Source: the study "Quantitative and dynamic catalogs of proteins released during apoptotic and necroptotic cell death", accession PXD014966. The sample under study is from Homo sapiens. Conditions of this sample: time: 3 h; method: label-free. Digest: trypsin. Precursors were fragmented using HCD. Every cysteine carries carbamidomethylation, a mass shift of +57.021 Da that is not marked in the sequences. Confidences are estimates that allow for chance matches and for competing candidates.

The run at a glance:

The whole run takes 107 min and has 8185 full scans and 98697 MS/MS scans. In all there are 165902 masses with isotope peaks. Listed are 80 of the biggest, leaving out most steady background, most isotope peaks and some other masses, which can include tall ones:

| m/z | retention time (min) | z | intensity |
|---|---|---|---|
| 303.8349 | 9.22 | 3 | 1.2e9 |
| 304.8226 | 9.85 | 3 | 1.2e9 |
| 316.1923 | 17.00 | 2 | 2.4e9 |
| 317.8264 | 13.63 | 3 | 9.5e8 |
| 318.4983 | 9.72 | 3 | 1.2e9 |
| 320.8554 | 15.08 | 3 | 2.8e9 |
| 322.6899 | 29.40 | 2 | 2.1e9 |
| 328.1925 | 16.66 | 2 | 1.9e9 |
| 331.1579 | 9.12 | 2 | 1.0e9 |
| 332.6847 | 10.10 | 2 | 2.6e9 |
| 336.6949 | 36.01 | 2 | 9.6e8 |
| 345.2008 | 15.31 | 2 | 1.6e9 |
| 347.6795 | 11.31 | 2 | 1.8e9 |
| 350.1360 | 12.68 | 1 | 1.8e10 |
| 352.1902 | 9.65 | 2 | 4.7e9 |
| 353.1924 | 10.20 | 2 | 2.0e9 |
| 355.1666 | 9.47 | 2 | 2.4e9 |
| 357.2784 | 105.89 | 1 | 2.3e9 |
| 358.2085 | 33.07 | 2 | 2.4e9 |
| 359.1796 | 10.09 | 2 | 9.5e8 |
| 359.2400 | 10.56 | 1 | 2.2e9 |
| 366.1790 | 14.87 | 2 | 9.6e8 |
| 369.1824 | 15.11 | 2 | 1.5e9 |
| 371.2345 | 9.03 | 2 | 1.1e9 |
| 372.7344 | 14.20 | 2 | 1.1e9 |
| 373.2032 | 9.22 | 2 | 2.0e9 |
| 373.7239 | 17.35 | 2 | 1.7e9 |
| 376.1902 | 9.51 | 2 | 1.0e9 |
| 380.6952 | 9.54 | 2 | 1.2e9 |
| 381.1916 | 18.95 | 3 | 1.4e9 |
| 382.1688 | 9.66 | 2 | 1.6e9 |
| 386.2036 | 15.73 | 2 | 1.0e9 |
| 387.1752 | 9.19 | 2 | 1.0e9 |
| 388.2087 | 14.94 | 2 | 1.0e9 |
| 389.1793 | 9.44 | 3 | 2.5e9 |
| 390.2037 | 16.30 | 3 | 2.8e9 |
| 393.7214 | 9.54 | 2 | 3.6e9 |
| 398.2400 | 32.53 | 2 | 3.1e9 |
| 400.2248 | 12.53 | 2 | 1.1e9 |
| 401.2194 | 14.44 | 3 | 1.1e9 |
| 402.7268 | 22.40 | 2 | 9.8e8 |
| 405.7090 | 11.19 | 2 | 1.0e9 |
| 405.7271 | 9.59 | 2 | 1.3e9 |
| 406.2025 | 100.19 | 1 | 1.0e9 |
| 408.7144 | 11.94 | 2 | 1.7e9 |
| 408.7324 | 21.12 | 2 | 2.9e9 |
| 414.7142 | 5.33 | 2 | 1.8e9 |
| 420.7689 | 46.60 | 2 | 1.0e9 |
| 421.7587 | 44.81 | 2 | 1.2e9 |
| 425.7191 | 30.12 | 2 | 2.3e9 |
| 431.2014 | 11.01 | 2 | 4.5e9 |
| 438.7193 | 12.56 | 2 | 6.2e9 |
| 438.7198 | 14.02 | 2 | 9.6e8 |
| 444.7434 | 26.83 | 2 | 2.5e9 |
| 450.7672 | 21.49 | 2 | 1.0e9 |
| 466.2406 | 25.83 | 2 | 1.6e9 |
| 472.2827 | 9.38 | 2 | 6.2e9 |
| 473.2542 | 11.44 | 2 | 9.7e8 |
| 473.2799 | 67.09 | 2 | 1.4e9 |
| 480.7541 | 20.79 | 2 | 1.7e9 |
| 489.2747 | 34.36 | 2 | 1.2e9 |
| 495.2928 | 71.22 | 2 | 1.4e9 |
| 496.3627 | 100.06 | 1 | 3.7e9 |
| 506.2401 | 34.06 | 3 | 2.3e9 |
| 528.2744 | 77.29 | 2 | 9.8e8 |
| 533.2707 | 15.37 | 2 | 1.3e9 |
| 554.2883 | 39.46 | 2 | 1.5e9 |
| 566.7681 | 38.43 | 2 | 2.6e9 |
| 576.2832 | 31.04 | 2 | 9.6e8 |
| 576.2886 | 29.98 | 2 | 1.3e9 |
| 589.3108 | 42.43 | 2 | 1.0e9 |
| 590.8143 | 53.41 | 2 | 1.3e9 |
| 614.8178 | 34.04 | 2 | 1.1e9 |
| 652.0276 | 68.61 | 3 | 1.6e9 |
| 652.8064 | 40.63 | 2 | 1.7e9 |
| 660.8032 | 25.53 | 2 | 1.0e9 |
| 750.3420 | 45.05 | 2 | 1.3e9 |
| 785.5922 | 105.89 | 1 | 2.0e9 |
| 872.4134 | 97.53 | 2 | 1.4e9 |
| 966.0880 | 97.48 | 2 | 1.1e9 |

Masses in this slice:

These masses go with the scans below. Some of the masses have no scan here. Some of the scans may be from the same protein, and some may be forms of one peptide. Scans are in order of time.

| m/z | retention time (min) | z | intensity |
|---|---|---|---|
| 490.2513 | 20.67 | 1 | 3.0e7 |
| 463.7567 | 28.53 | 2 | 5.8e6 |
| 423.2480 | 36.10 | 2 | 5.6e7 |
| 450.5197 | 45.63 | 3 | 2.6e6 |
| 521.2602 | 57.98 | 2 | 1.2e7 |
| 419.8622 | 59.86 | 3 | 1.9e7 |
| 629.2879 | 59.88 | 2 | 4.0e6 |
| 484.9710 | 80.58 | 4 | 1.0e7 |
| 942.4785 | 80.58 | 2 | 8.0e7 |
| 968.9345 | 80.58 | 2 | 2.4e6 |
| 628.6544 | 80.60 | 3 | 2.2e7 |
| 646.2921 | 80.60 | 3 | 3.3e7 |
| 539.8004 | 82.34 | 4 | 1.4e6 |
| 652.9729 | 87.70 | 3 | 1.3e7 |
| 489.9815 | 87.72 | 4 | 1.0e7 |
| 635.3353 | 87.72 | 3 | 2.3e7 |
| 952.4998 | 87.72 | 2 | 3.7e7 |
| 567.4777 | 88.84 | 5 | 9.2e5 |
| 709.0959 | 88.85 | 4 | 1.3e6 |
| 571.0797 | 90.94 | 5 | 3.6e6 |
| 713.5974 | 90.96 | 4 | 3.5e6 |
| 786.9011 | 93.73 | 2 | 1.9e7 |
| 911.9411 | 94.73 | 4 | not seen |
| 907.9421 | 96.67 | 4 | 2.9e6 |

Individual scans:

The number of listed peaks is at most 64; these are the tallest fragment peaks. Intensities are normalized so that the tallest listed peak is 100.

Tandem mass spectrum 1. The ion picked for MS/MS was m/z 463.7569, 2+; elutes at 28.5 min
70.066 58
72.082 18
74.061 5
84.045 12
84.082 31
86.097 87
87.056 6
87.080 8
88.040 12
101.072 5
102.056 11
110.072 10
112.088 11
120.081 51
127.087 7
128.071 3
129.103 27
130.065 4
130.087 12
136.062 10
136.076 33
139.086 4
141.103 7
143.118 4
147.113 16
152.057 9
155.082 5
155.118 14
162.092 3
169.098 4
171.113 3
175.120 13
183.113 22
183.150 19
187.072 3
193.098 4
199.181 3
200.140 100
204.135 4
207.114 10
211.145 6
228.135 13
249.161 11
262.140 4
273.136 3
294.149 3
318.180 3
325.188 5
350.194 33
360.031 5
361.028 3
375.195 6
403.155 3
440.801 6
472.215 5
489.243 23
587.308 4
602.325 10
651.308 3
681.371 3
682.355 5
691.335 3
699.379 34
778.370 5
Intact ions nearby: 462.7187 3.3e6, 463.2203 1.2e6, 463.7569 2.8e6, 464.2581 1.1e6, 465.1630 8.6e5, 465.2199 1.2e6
Peptide: NLPINGNGK - almost certain, 99%
Source protein: Glutathione S-transferase P (GSTP1, P09211)
Interpreted peaks:
* 70.066 = immonium P
* 84.082 = immonium K-NH3
* 86.097 = immonium L/I
* 87.056 = a1
* 129.103 = y1-H2O
* 130.087 = y1-NH3
* 147.113 = y1
* 183.150 = internal LP-CO
* 200.140 = a2
* 204.135 = y2
* 211.145 = internal LP
* 228.135 = b2
* 318.180 = y3
* 325.188 = b3
* 350.194 = y7²⁺
* 375.195 = y4
* 472.215 = y5-NH3
* 489.243 = y5
* 602.325 = y6
* 682.355 = y7-NH3
* 699.379 = y7

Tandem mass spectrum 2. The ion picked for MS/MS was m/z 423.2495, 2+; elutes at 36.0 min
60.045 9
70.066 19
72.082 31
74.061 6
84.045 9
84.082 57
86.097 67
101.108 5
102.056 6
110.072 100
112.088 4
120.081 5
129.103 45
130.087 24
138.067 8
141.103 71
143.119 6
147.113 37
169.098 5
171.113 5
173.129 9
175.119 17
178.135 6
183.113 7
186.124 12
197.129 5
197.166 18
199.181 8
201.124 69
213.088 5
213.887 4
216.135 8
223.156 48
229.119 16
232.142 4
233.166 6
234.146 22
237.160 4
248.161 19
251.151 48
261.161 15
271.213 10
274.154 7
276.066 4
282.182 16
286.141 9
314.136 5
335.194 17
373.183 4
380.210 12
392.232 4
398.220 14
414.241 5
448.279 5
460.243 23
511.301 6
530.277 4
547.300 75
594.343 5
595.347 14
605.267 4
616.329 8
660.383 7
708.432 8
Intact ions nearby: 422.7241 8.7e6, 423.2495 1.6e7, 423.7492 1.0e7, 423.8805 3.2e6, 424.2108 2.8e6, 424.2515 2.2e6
Peptide: HLFLTSK - almost certain, 99%
Source protein: Obg-like ATPase 1 (OLA1, Q9NTK5)
Interpreted peaks:
* 60.045 = immonium S
* 74.061 = immonium T
* 84.082 = immonium K-NH3
* 86.097 = immonium L/I
* 101.108 = immonium K
* 110.072 = immonium H
* 120.081 = immonium F
* 129.103 = y1-H2O
* 130.087 = y1-NH3
* 147.113 = y1
* 216.135 = y2-H2O
* 223.156 = a2
* 234.146 = y2
* 251.151 = b2
* 335.194 = y3
* 380.210 = b3-H2O
* 398.220 = b3
* 414.241 = parent-H2O²⁺
* 448.279 = y4
* 511.301 = b4
* 594.343 = b5-H2O
* 595.347 = y5
* 708.432 = y6

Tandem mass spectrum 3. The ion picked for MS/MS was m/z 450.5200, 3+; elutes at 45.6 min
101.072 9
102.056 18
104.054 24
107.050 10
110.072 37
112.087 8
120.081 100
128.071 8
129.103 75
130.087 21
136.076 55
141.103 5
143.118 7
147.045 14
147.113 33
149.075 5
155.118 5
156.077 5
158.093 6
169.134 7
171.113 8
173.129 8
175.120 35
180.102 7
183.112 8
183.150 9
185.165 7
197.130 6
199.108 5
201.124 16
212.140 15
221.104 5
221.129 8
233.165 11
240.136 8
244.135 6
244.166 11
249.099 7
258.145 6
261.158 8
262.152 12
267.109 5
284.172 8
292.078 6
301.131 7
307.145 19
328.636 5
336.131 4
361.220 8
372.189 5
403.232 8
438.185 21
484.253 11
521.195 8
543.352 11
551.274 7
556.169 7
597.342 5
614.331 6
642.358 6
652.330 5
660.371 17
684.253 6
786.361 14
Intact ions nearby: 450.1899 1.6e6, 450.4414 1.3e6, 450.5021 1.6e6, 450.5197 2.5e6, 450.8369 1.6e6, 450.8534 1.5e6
Peptide: LKPEYDIMCK + an iron(III) ion in place of three protons (+52.911 Da) (site open) - highly likely, 90%
Source protein: Obg-like ATPase 1 (OLA1, Q9NTK5)
Interpreted peaks:
* 104.054 = immonium M
* 129.103 = y1-H2O
* 130.087 = y1-NH3
* 136.076 = immonium Y
* 147.113 = y1
* 307.145 = y2
* 438.185 = y3
* 521.195 = b4
* 551.274 = y4
* 684.253 = b5

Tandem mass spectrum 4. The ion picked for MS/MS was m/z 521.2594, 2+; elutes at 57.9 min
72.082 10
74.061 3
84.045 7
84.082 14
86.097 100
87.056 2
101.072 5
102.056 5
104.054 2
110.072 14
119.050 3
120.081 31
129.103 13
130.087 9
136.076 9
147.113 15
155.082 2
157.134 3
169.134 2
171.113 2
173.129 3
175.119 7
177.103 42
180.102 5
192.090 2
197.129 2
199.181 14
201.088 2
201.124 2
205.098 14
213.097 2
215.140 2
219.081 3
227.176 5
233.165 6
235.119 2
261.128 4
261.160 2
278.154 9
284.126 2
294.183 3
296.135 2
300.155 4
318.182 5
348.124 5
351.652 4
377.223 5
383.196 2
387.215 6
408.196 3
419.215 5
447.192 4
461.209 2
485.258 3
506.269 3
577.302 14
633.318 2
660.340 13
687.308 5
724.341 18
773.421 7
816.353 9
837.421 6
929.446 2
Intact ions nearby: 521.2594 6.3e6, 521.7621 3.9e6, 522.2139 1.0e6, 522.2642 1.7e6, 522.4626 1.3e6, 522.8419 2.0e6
Peptide: GFIM(ox)AEVMK - almost certain, 99%
Source protein: Obg-like ATPase 1 (OLA1, Q9NTK5)
Interpreted peaks:
* 72.082 = immonium V
* 84.045 = immonium E-H2O
* 84.082 = immonium K-NH3
* 86.097 = immonium L/I
* 102.056 = immonium E
* 104.054 = immonium M
* 120.081 = immonium F
* 129.103 = y1-H2O
* 130.087 = y1-NH3
* 147.113 = y1
* 177.103 = a2
* 201.088 = internal AE
* 205.098 = b2
* 219.081 = internal M(ox)A
* 233.165 = internal FI-CO
* 261.128 = y2-NH3
* 261.160 = internal FI
* 278.154 = y2
* 300.155 = internal AEV
* 318.182 = b3
* 348.124 = internal M(ox)AE
* 377.223 = y3
* 387.215 = y7-CH4SO²⁺
* 408.196 = internal FIM(ox)
* 419.215 = y7²⁺
* 447.192 = internal M(ox)AEV
* 461.209 = internal IM(ox)AE
* 506.269 = y4
* 577.302 = y5
* 660.340 = y6-CH4SO
* 724.341 = y6
* 773.421 = y7-CH4SO
* 837.421 = y7

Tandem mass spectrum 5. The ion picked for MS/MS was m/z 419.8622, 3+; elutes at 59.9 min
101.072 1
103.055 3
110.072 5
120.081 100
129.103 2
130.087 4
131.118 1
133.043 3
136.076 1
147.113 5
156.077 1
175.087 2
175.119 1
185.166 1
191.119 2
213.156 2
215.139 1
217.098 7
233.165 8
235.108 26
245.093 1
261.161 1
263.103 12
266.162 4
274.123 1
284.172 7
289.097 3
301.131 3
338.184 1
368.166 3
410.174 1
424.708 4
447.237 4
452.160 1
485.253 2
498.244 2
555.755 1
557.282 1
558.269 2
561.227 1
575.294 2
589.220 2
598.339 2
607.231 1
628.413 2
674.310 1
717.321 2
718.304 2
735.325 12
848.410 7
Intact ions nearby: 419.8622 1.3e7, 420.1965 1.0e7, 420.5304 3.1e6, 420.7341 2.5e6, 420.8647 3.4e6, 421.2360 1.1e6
Peptide: FDFLCQYHK - almost certain, 99%
Source protein: Obg-like ATPase 1 (OLA1, Q9NTK5)
Interpreted peaks:
* 101.072 = immonium Q
* 110.072 = immonium H
* 120.081 = immonium F
* 129.103 = y1-H2O
* 130.087 = y1-NH3
* 133.043 = immonium C(cam)
* 136.076 = immonium Y
* 147.113 = y1
* 233.165 = internal FL-CO
* 235.108 = a2
* 245.093 = b2-H2O
* 261.161 = internal FL
* 263.103 = b2
* 266.162 = y2-H2O
* 274.123 = internal LC
* 284.172 = y2
* 289.097 = internal CQ
* 301.131 = internal YH
* 368.166 = y5²⁺
* 410.174 = b3
* 424.708 = y6²⁺
* 447.237 = y3
* 452.160 = internal CQY
* 498.244 = y7²⁺
* 555.755 = y8²⁺
* 557.282 = y4-H2O
* 558.269 = y4-NH3
* 575.294 = y4
* 589.220 = internal CQYH
* 718.304 = y5-NH3
* 735.325 = y5
* 848.410 = y6

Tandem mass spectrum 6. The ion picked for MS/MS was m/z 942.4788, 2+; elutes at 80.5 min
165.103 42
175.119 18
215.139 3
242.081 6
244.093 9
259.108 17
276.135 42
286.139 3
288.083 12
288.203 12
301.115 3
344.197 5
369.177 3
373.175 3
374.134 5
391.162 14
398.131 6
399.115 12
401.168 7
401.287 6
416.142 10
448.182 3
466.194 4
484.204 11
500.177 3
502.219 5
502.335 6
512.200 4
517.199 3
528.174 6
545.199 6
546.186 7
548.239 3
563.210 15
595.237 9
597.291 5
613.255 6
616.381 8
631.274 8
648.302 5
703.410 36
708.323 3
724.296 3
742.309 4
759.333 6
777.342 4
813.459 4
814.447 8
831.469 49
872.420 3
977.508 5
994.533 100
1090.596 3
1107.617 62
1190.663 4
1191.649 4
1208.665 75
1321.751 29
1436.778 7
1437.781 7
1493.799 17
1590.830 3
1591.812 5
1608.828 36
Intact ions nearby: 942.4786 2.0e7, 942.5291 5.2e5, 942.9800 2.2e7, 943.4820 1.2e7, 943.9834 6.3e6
Peptide: FQDGDLTLYQSNTILR - almost certain, 99%
Source protein: Glutathione S-transferase P (GSTP1, P09211)
Interpreted peaks:
* 175.119 = y1
* 215.139 = internal LT
* 244.093 = internal QD
* 259.108 = b2-NH3
* 276.135 = b2
* 286.139 = internal GDL
* 288.083 = internal DGD
* 288.203 = y2
* 301.115 = internal QDG
* 374.134 = b3-NH3
* 391.162 = b3
* 401.168 = internal DGDL
* 401.287 = y3
* 416.142 = internal QDGD
* 448.182 = b4
* 502.335 = y4
* 545.199 = b5-H2O
* 546.186 = b5-NH3
* 563.210 = b5
* 616.381 = y5
* 703.410 = y6
* 759.333 = b7-H2O
* 777.342 = b7
* 813.459 = y7-H2O
* 814.447 = y7-NH3
* 831.469 = y7
* 872.420 = b8-H2O
* 977.508 = y8-NH3
* 994.533 = y8
* 1090.596 = y9-NH3
* 1107.617 = y9
* 1190.663 = y10-H2O
* 1191.649 = y10-NH3
* 1208.665 = y10
* 1321.751 = y11
* 1436.778 = y12
* 1437.781 = y12+i
* 1493.799 = y13
* 1591.812 = y14-NH3
* 1608.828 = y14

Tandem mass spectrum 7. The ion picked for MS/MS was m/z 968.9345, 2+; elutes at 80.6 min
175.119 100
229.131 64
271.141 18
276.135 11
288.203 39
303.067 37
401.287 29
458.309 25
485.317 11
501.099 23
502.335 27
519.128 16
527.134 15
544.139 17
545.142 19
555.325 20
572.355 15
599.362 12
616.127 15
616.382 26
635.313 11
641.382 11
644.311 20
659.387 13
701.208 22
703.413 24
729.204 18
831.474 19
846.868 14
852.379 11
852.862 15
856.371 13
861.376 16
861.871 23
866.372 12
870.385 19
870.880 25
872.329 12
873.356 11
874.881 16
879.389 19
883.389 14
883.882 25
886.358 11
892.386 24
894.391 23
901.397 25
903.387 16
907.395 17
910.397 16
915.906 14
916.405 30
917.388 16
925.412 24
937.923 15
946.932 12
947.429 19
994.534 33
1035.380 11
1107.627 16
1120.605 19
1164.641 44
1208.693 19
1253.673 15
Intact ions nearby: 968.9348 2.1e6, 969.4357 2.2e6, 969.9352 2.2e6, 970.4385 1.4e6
Compared with scan 6, this peptide measures about 52.91 Da heavier. Recurring here: that scan's y2, y3, y4, y5, y6, y7, y8 and y9. Shifted by that mass: scan 6's b4 to 501.099, b5 to 616.127.
Peptide: FQDGDLTLYQSNTILR with an iron(III) ion in place of three protons (+52.911 Da) (unlocalised) - highly likely, 90%
Source protein: Glutathione S-transferase P (GSTP1, P09211)
Interpreted peaks:
* 175.119 = y1
* 276.135 = b2
* 288.203 = y2
* 401.287 = y3
* 485.317 = y4-NH3
* 501.099 = b4
* 502.335 = y4
* 599.362 = y5-NH3
* 616.127 = b5
* 616.382 = y5
* 701.208 = a6
* 703.413 = y6
* 729.204 = b6
* 831.474 = y7
* 994.534 = y8
* 1107.627 = y9

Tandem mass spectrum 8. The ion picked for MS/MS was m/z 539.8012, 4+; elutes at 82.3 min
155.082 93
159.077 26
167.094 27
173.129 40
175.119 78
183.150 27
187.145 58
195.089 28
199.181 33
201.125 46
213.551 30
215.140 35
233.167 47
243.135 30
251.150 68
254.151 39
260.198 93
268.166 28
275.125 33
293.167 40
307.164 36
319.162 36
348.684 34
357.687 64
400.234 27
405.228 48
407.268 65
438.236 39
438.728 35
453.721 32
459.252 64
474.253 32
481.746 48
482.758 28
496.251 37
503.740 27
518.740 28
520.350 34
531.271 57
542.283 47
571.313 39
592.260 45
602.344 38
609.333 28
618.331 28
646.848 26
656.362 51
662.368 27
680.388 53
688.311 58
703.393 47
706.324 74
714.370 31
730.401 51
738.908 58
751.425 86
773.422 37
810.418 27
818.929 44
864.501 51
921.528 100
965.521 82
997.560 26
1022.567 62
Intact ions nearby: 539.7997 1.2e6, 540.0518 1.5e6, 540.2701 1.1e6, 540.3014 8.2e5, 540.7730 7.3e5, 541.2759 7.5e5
Peptide: GPLHHATILGHTGLACLFLK - almost certain, 99%
Source protein: Arf-GAP with coiled-coil, ANK repeat and PH domain-containing protein 1 (ACAP1, Q15027)
Interpreted peaks:
* 155.082 = b2
* 159.077 = internal TG
* 167.094 = internal GH-CO
* 187.145 = internal TI-CO
* 195.089 = internal GH
* 215.140 = internal TI
* 251.150 = internal LH
* 260.198 = y2
* 268.166 = b3
* 275.125 = internal HH
* 307.164 = b6²⁺
* 348.684 = b7-H2O²⁺
* 357.687 = b7²⁺
* 405.228 = b4
* 407.268 = y3
* 520.350 = y4
* 542.283 = b5
* 571.313 = y10-H2O²⁺
* 609.333 = b12-H2O²⁺
* 618.331 = b12²⁺
* 646.848 = b13²⁺
* 656.362 = y12-H2O²⁺
* 680.388 = y5
* 703.393 = b14²⁺
* 714.370 = b7
* 738.908 = b15²⁺
* 751.425 = y6
* 818.929 = b16²⁺
* 864.501 = y7
* 921.528 = y8
* 997.560 = b10
* 1022.567 = y9

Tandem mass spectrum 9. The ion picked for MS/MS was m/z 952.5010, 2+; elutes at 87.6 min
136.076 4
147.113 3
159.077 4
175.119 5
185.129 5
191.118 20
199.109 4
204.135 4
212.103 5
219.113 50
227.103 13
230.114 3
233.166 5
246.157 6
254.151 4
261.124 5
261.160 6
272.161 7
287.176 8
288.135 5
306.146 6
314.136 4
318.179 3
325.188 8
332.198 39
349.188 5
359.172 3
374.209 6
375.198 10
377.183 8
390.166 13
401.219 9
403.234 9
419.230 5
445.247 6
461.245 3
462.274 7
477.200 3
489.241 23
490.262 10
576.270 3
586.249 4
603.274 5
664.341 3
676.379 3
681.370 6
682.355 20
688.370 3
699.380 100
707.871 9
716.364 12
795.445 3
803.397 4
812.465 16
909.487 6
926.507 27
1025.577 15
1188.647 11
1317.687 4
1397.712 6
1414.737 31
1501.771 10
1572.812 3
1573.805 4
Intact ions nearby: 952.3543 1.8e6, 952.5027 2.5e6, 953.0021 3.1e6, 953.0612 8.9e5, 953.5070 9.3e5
Against scan 1, the neutral mass is about 977.49 Da heavier. The peaks in common include scan 1's y1, y2, y3, y4, y5 and y7.
Peptide: AFLASPEYVNLPINGNGK - almost certain, 99%
Source protein: Glutathione S-transferase P (GSTP1, P09211)
Interpreted peaks:
* 136.076 = immonium Y
* 147.113 = y1
* 159.077 = internal AS
* 185.129 = internal LA
* 191.118 = a2
* 199.109 = internal PE-CO
* 204.135 = y2
* 219.113 = b2
* 227.103 = internal PE
* 233.166 = internal FL-CO
* 254.151 = internal LAS-H2O
* 261.160 = internal FL
* 272.161 = internal LAS
* 314.136 = internal SPE
* 318.179 = y3
* 325.188 = internal NLP
* 332.198 = b3
* 375.198 = y4
* 377.183 = internal YVN
* 390.166 = internal PEY
* 403.234 = b4
* 419.230 = internal FLAS
* 462.274 = a5
* 477.200 = internal SPEY
* 489.241 = y5
* 490.262 = b5
* 682.355 = y7-NH3
* 688.370 = a7
* 699.380 = y7
* 707.871 = y13²⁺
* 716.364 = b7
* 795.445 = y8-NH3
* 812.465 = y8
* 909.487 = y9-NH3
* 926.507 = y9
* 1025.577 = y10
* 1188.647 = y11
* 1317.687 = y12
* 1397.712 = y13-NH3
* 1414.737 = y13
* 1501.771 = y14
* 1572.812 = y15
* 1573.805 = y15+i

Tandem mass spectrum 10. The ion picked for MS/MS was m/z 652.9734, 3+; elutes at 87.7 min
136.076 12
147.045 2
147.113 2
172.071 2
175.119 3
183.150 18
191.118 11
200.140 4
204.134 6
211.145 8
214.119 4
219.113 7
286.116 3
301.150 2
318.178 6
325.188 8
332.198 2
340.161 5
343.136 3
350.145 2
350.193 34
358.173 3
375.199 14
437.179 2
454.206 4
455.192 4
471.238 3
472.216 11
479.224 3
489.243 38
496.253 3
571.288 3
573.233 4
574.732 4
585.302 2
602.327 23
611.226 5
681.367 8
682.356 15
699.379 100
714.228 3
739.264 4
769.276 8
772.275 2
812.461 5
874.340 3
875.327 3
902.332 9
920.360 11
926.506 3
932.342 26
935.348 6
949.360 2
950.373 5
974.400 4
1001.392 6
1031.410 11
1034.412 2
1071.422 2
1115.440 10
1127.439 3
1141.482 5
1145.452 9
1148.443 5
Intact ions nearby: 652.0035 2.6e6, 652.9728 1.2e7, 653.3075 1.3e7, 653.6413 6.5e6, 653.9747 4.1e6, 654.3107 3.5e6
Relative to scan 9, this peptide measures about 52.91 Da heavier. Shared peaks include that scan's y1, y2, y3, y4, y5, y7, y8 and y9. Moved by the same mass: scan 9's b7 to 769.276.
Peptide: AFLASPEYVNLPINGNGK with an iron(III) ion in place of three protons (+52.911 Da); the site is not settled - highly likely, 90%
Source protein: Glutathione S-transferase P (GSTP1, P09211)
Interpreted peaks:
* 136.076 = immonium Y
* 147.113 = y1
* 172.071 = internal NG
* 183.150 = internal LP-CO
* 191.118 = a2
* 204.134 = y2
* 211.145 = internal LP
* 214.119 = internal VN
* 219.113 = b2
* 286.116 = internal NGN
* 301.150 = y3-NH3
* 318.178 = y3
* 325.188 = internal NLP
* 332.198 = b3
* 343.136 = internal NGNG
* 350.193 = y7²⁺
* 358.173 = y4-NH3
* 375.199 = y4
* 472.216 = y5-NH3
* 489.243 = y5
* 496.253 = internal PINGN
* 585.302 = y6-NH3
* 602.327 = y6
* 682.356 = y7-NH3
* 699.379 = y7
* 769.276 = b7
* 812.461 = y8
* 926.506 = y9
* 932.342 = b8
* 1031.410 = b9
* 1127.439 = b10-H2O
* 1145.452 = b10

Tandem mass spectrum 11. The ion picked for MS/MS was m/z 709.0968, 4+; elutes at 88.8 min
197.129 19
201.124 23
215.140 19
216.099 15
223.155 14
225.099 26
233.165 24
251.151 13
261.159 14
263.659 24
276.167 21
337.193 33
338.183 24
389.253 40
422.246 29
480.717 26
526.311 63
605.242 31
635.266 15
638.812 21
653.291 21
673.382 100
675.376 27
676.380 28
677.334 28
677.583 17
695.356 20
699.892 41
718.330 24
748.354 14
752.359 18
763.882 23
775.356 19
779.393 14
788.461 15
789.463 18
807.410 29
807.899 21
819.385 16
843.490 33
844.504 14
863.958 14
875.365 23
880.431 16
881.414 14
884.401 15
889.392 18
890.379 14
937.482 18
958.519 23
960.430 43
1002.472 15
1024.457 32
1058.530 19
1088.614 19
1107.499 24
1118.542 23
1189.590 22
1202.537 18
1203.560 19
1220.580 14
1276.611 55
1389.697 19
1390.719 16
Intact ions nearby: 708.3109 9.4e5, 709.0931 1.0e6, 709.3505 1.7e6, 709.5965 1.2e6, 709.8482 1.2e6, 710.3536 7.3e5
Peptide: GAHN(-nh3)GQGLGNAFLSHISACDGIFHLTR - about even, 40% or GAHNGQ(-nh3)GLGNAFLSHISACDGIFHLTR - less likely, 30% or anything else - less likely, 30%
Positional isomers that this scan does not fully resolve.
Source protein: Obg-like ATPase 1 (OLA1, Q9NTK5), if the peptide is right
Interpreted peaks for the first candidate:
* 197.129 = internal LT-H2O
* 201.124 = internal LS
* 215.140 = internal LT
* 223.155 = internal HI-CO
* 225.099 = internal SH
* 233.165 = internal FL-CO
* 251.151 = internal HI
* 261.159 = internal FL
* 263.659 = y4²⁺
* 276.167 = y2
* 337.193 = y5²⁺
* 338.183 = internal LSH
* 389.253 = y3
* 422.246 = y7²⁺
* 480.717 = b11²⁺
* 526.311 = y4
* 605.242 = b7
* 638.812 = y11²⁺
* 673.382 = y5
* 695.356 = y12²⁺
* 718.330 = b8
* 763.882 = y13²⁺
* 775.356 = b9
* 779.393 = b16²⁺
* 807.410 = y14²⁺
* 843.490 = y7
* 889.392 = b10
* 937.482 = y16²⁺
* 958.519 = y8
* 960.430 = b11
* 1024.457 = b21²⁺
* 1058.530 = y19²⁺
* 1107.499 = b12
* 1118.542 = y9
* 1189.590 = y10
* 1203.560 = b13-NH3
* 1220.580 = b13
* 1276.611 = y11
* 1389.697 = y12

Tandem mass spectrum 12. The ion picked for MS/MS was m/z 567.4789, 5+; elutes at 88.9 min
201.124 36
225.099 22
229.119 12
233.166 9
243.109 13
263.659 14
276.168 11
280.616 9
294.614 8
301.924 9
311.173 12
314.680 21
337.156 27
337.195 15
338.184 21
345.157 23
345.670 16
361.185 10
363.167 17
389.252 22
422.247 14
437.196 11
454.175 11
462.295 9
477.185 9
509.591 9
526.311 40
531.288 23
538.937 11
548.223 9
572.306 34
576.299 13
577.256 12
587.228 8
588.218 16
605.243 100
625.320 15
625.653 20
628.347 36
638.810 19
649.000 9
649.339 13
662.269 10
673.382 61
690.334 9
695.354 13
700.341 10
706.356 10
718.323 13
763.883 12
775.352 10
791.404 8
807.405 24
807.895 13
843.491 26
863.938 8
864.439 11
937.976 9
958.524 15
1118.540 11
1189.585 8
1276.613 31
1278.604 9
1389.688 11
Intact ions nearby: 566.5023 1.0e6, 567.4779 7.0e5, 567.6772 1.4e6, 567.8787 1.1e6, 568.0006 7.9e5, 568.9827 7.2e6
Peptide: GAHNGQ(-nh3)GLGNAFLSHISACDGIFHLTR - about even, 50% or GAHN(-nh3)GQGLGNAFLSHISACDGIFHLTR - less likely, 20% or anything else - less likely, 30%
Positional isomers that this scan does not fully resolve.
Source protein: Obg-like ATPase 1 (OLA1, Q9NTK5), if the peptide is right
Interpreted peaks for the first candidate:
* 201.124 = internal LS
* 225.099 = internal SH
* 243.109 = internal GNA
* 263.659 = y4²⁺
* 276.168 = y2
* 294.614 = b7-NH3²⁺
* 337.195 = y5²⁺
* 338.184 = internal LSH
* 389.252 = y3
* 422.247 = y7²⁺
* 437.196 = b5
* 509.591 = y13³⁺
* 526.311 = y4
* 548.223 = b6
* 576.299 = y15³⁺
* 587.228 = b7-H2O
* 588.218 = b7-NH3
* 605.243 = b7
* 625.320 = y16³⁺
* 625.653 = y16³⁺+i
* 638.810 = y11²⁺
* 649.000 = y17³⁺
* 649.339 = y17³⁺+i
* 673.382 = y5
* 690.334 = a8
* 695.354 = y12²⁺
* 718.323 = b8
* 763.883 = y13²⁺
* 775.352 = b9
* 807.405 = y14²⁺
* 843.491 = y7
* 863.938 = y15²⁺
* 864.439 = y15²⁺+i
* 958.524 = y8
* 1118.540 = y9
* 1189.585 = y10
* 1276.613 = y11
* 1389.688 = y12

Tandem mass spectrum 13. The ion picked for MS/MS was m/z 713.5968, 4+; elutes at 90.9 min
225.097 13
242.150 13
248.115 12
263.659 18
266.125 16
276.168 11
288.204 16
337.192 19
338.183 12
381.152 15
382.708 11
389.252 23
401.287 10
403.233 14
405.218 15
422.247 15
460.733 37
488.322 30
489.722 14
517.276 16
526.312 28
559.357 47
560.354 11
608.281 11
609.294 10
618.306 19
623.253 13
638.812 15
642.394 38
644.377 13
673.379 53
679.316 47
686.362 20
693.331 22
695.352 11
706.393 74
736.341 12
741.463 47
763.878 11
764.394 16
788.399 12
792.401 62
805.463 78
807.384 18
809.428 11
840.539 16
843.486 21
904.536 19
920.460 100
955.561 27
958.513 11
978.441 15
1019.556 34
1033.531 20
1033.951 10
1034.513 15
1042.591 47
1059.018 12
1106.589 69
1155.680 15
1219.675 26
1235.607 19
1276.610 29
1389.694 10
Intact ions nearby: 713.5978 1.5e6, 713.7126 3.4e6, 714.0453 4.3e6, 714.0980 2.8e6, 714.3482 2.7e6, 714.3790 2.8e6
Peptide: GAHN(deam)GQGLGNAFLSHISACDGIFHLTR - almost certain, 98%
Source protein: Obg-like ATPase 1 (OLA1, Q9NTK5)
Interpreted peaks:
* 248.115 = b3-H2O
* 263.659 = y4²⁺
* 266.125 = b3
* 276.168 = y2
* 337.192 = y5²⁺
* 338.183 = internal LSH
* 381.152 = b4
* 389.252 = y3
* 422.247 = y7²⁺
* 489.722 = b11²⁺
* 526.312 = y4
* 623.253 = b7
* 638.812 = y11²⁺
* 673.379 = y5
* 695.352 = y12²⁺
* 736.341 = b8
* 763.878 = y13²⁺
* 788.399 = b16²⁺
* 843.486 = y7
* 958.513 = y8
* 978.441 = b11
* 1276.610 = y11
* 1389.694 = y12

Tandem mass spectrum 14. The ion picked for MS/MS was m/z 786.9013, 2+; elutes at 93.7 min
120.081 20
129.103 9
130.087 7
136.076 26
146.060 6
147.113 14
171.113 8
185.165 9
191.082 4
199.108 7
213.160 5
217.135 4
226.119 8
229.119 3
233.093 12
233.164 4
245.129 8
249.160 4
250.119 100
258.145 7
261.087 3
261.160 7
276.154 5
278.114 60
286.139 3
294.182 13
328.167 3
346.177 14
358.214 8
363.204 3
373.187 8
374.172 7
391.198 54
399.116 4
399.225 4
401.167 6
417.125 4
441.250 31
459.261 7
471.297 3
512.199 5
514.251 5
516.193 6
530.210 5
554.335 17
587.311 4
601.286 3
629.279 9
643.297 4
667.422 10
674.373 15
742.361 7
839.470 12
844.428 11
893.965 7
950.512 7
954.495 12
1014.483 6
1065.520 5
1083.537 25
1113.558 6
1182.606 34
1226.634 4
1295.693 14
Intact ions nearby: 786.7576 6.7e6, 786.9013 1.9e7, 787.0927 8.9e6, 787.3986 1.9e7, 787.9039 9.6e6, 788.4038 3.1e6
Peptide: NYIVEDGDIIFFK - almost certain, 99%
Source protein: Obg-like ATPase 1 (OLA1, Q9NTK5)
Interpreted peaks:
* 120.081 = immonium F
* 129.103 = y1-H2O
* 130.087 = y1-NH3
* 136.076 = immonium Y
* 147.113 = y1
* 185.165 = internal IV-CO
* 213.160 = internal IV
* 229.119 = internal VE
* 233.164 = internal IF-CO
* 250.119 = a2
* 261.087 = b2-NH3
* 261.160 = internal IF
* 278.114 = b2
* 286.139 = internal GDI
* 294.182 = y2
* 363.204 = a3
* 373.187 = b3-H2O
* 374.172 = b3-NH3
* 391.198 = b3
* 399.225 = internal GDII
* 401.167 = internal VEDG
* 417.125 = internal EDGD
* 441.250 = y3
* 554.335 = y4
* 667.422 = y5
* 839.470 = y7
* 954.495 = y8
* 1065.520 = y9-H2O
* 1083.537 = y9
* 1182.606 = y10
* 1295.693 = y11

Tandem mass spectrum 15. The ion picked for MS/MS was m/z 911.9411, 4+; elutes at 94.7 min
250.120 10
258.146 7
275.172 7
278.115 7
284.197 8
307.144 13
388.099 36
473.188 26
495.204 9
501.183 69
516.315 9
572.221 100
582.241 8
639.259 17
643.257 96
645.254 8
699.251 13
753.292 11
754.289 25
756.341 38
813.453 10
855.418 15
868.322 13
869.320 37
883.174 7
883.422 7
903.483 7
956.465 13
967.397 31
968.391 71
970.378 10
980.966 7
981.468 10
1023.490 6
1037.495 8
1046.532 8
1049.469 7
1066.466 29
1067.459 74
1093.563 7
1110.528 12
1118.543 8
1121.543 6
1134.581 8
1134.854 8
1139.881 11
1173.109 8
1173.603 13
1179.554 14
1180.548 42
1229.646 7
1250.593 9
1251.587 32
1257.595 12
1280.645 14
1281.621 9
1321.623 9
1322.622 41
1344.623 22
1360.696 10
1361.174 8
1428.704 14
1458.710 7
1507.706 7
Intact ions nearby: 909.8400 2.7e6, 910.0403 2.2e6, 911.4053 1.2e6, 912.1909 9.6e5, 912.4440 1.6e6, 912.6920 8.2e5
Peptide: VQGSCEGAHPHLLLSFPYGHLSFGFM(ox)QDLQQK - highly likely, 90%
Source protein: Macrosialin (CD68, P34810)
Interpreted peaks:
* 258.146 = y2-NH3
* 275.172 = y2
* 516.315 = y4
* 643.257 = b6-H2O
* 956.465 = y16²⁺
* 1046.532 = y9-CH4SO
* 1110.528 = y9
* 1121.543 = y19-NH3²⁺
* 1139.881 = y30³⁺
* 1257.595 = y10
* 1344.623 = y11
* 1361.174 = b25-H2O²⁺
* 1428.704 = y24²⁺
* 1507.706 = b27²⁺

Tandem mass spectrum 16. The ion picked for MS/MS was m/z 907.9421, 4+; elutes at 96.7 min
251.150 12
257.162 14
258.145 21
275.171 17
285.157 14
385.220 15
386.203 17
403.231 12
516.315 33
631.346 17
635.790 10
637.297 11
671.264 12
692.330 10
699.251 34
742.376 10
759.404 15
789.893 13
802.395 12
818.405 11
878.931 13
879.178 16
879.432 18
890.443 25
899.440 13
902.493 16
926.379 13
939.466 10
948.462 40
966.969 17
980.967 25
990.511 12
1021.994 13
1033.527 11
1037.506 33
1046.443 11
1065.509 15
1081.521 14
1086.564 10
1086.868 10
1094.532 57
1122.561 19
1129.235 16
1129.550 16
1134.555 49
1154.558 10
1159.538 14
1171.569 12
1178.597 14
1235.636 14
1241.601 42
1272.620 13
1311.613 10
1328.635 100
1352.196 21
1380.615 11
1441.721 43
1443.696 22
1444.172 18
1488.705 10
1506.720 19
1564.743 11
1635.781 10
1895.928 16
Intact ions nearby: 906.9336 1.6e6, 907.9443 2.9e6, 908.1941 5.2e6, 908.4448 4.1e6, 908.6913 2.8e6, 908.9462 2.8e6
Compared with scan 15, this peptide measures about 16.00 Da lighter. The peaks in common include that scan's y2 and y4. Shifted by that mass, divided by the ion's charge: that scan's y9 to 1094.532, y10 to 1241.601, y11 to 1328.635, y16²⁺ to 948.462, y30³⁺ to 1134.555.
Peptide: VQGSCEGAHPHLLLSFPYGHLSFGFMQDLQQK - almost certain, 99%
Source protein: Macrosialin (CD68, P34810)
Interpreted peaks:
* 251.150 = internal HL
* 257.162 = a3
* 258.145 = y2-NH3
* 275.171 = y2
* 285.157 = b3
* 385.220 = y3-H2O
* 386.203 = y3-NH3
* 403.231 = y3
* 516.315 = y4
* 631.346 = y5
* 637.297 = b12²⁺
* 742.376 = y6-NH3
* 759.404 = y6
* 789.893 = y13²⁺
* 818.405 = y14²⁺
* 890.443 = y7
* 926.379 = b9
* 939.466 = y16-H2O²⁺
* 948.462 = y16²⁺
* 1021.994 = y17²⁺
* 1037.506 = y8
* 1065.509 = y18²⁺
* 1094.532 = y9
* 1134.555 = y30³⁺
* 1178.597 = y20²⁺
* 1241.601 = y10
* 1311.613 = y11-NH3
* 1328.635 = y11
* 1352.196 = y23²⁺
* 1441.721 = y12
* 1895.928 = y16

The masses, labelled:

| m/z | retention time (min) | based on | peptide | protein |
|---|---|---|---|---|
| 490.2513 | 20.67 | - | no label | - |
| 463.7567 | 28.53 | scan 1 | NLPINGNGK | GSTP1 |
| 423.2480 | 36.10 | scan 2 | HLFLTSK | OLA1 |
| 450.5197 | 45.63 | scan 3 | LKPEYDIMCK and an iron(III) ion in place of three protons (+52.911 Da), position not fixed by the fragments | OLA1 |
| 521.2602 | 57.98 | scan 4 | GFIM(ox)AEVMK | OLA1 |
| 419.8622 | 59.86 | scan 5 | FDFLCQYHK | OLA1 |
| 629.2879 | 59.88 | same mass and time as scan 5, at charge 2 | FDFLCQYHK | OLA1 |
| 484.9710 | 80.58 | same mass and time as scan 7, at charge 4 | FQDGDLTLYQSNTILR plus an iron(III) ion in place of three protons (+52.911 Da), site not determined | GSTP1 |
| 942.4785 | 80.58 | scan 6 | FQDGDLTLYQSNTILR | GSTP1 |
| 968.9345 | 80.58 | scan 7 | FQDGDLTLYQSNTILR and an iron(III) ion in place of three protons (+52.911 Da), position not fixed by the fragments | GSTP1 |
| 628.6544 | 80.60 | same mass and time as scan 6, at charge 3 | FQDGDLTLYQSNTILR | GSTP1 |
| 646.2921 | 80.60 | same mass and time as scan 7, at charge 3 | FQDGDLTLYQSNTILR with an iron(III) ion in place of three protons (+52.911 Da); the site is not settled | GSTP1 |
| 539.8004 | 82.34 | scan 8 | GPLHHATILGHTGLACLFLK | ACAP1 |
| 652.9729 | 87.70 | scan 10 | AFLASPEYVNLPINGNGK with an iron(III) ion in place of three protons (+52.911 Da) (unlocalised) | GSTP1 |
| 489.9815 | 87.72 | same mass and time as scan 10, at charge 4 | AFLASPEYVNLPINGNGK + an iron(III) ion in place of three protons (+52.911 Da) (site open) | GSTP1 |
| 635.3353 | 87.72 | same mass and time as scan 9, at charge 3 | AFLASPEYVNLPINGNGK | GSTP1 |
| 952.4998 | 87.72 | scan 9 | AFLASPEYVNLPINGNGK | GSTP1 |
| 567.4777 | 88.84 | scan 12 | GAHNGQ(-nh3)GLGNAFLSHISACDGIFHLTR (uncertain) | OLA1, if the peptide is right |
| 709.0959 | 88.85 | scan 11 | GAHN(-nh3)GQGLGNAFLSHISACDGIFHLTR (only a guess) | OLA1, if the peptide is right |
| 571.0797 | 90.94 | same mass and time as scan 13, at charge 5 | GAHN(deam)GQGLGNAFLSHISACDGIFHLTR | OLA1 |
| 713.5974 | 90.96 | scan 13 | GAHN(deam)GQGLGNAFLSHISACDGIFHLTR | OLA1 |
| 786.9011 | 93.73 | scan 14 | NYIVEDGDIIFFK | OLA1 |
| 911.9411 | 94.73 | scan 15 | VQGSCEGAHPHLLLSFPYGHLSFGFM(ox)QDLQQK | CD68 |
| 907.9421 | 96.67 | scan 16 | VQGSCEGAHPHLLLSFPYGHLSFGFMQDLQQK | CD68 |

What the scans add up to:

- Scans 1, 6, 7, 9 and 10: 3 peptides of Glutathione S-transferase P (GSTP1, P09211). These scans cover residues 56-71 and 192-209 of its 210 residues.
- Scans 2, 3, 4, 5, 13 and 14: 6 peptides of Obg-like ATPase 1 (OLA1, Q9NTK5). These scans cover residues 71-79, 99-125, 179-188, 217-223, 341-349 and 374-386 of its 396 residues. Scans 11 and 12 may belong here too.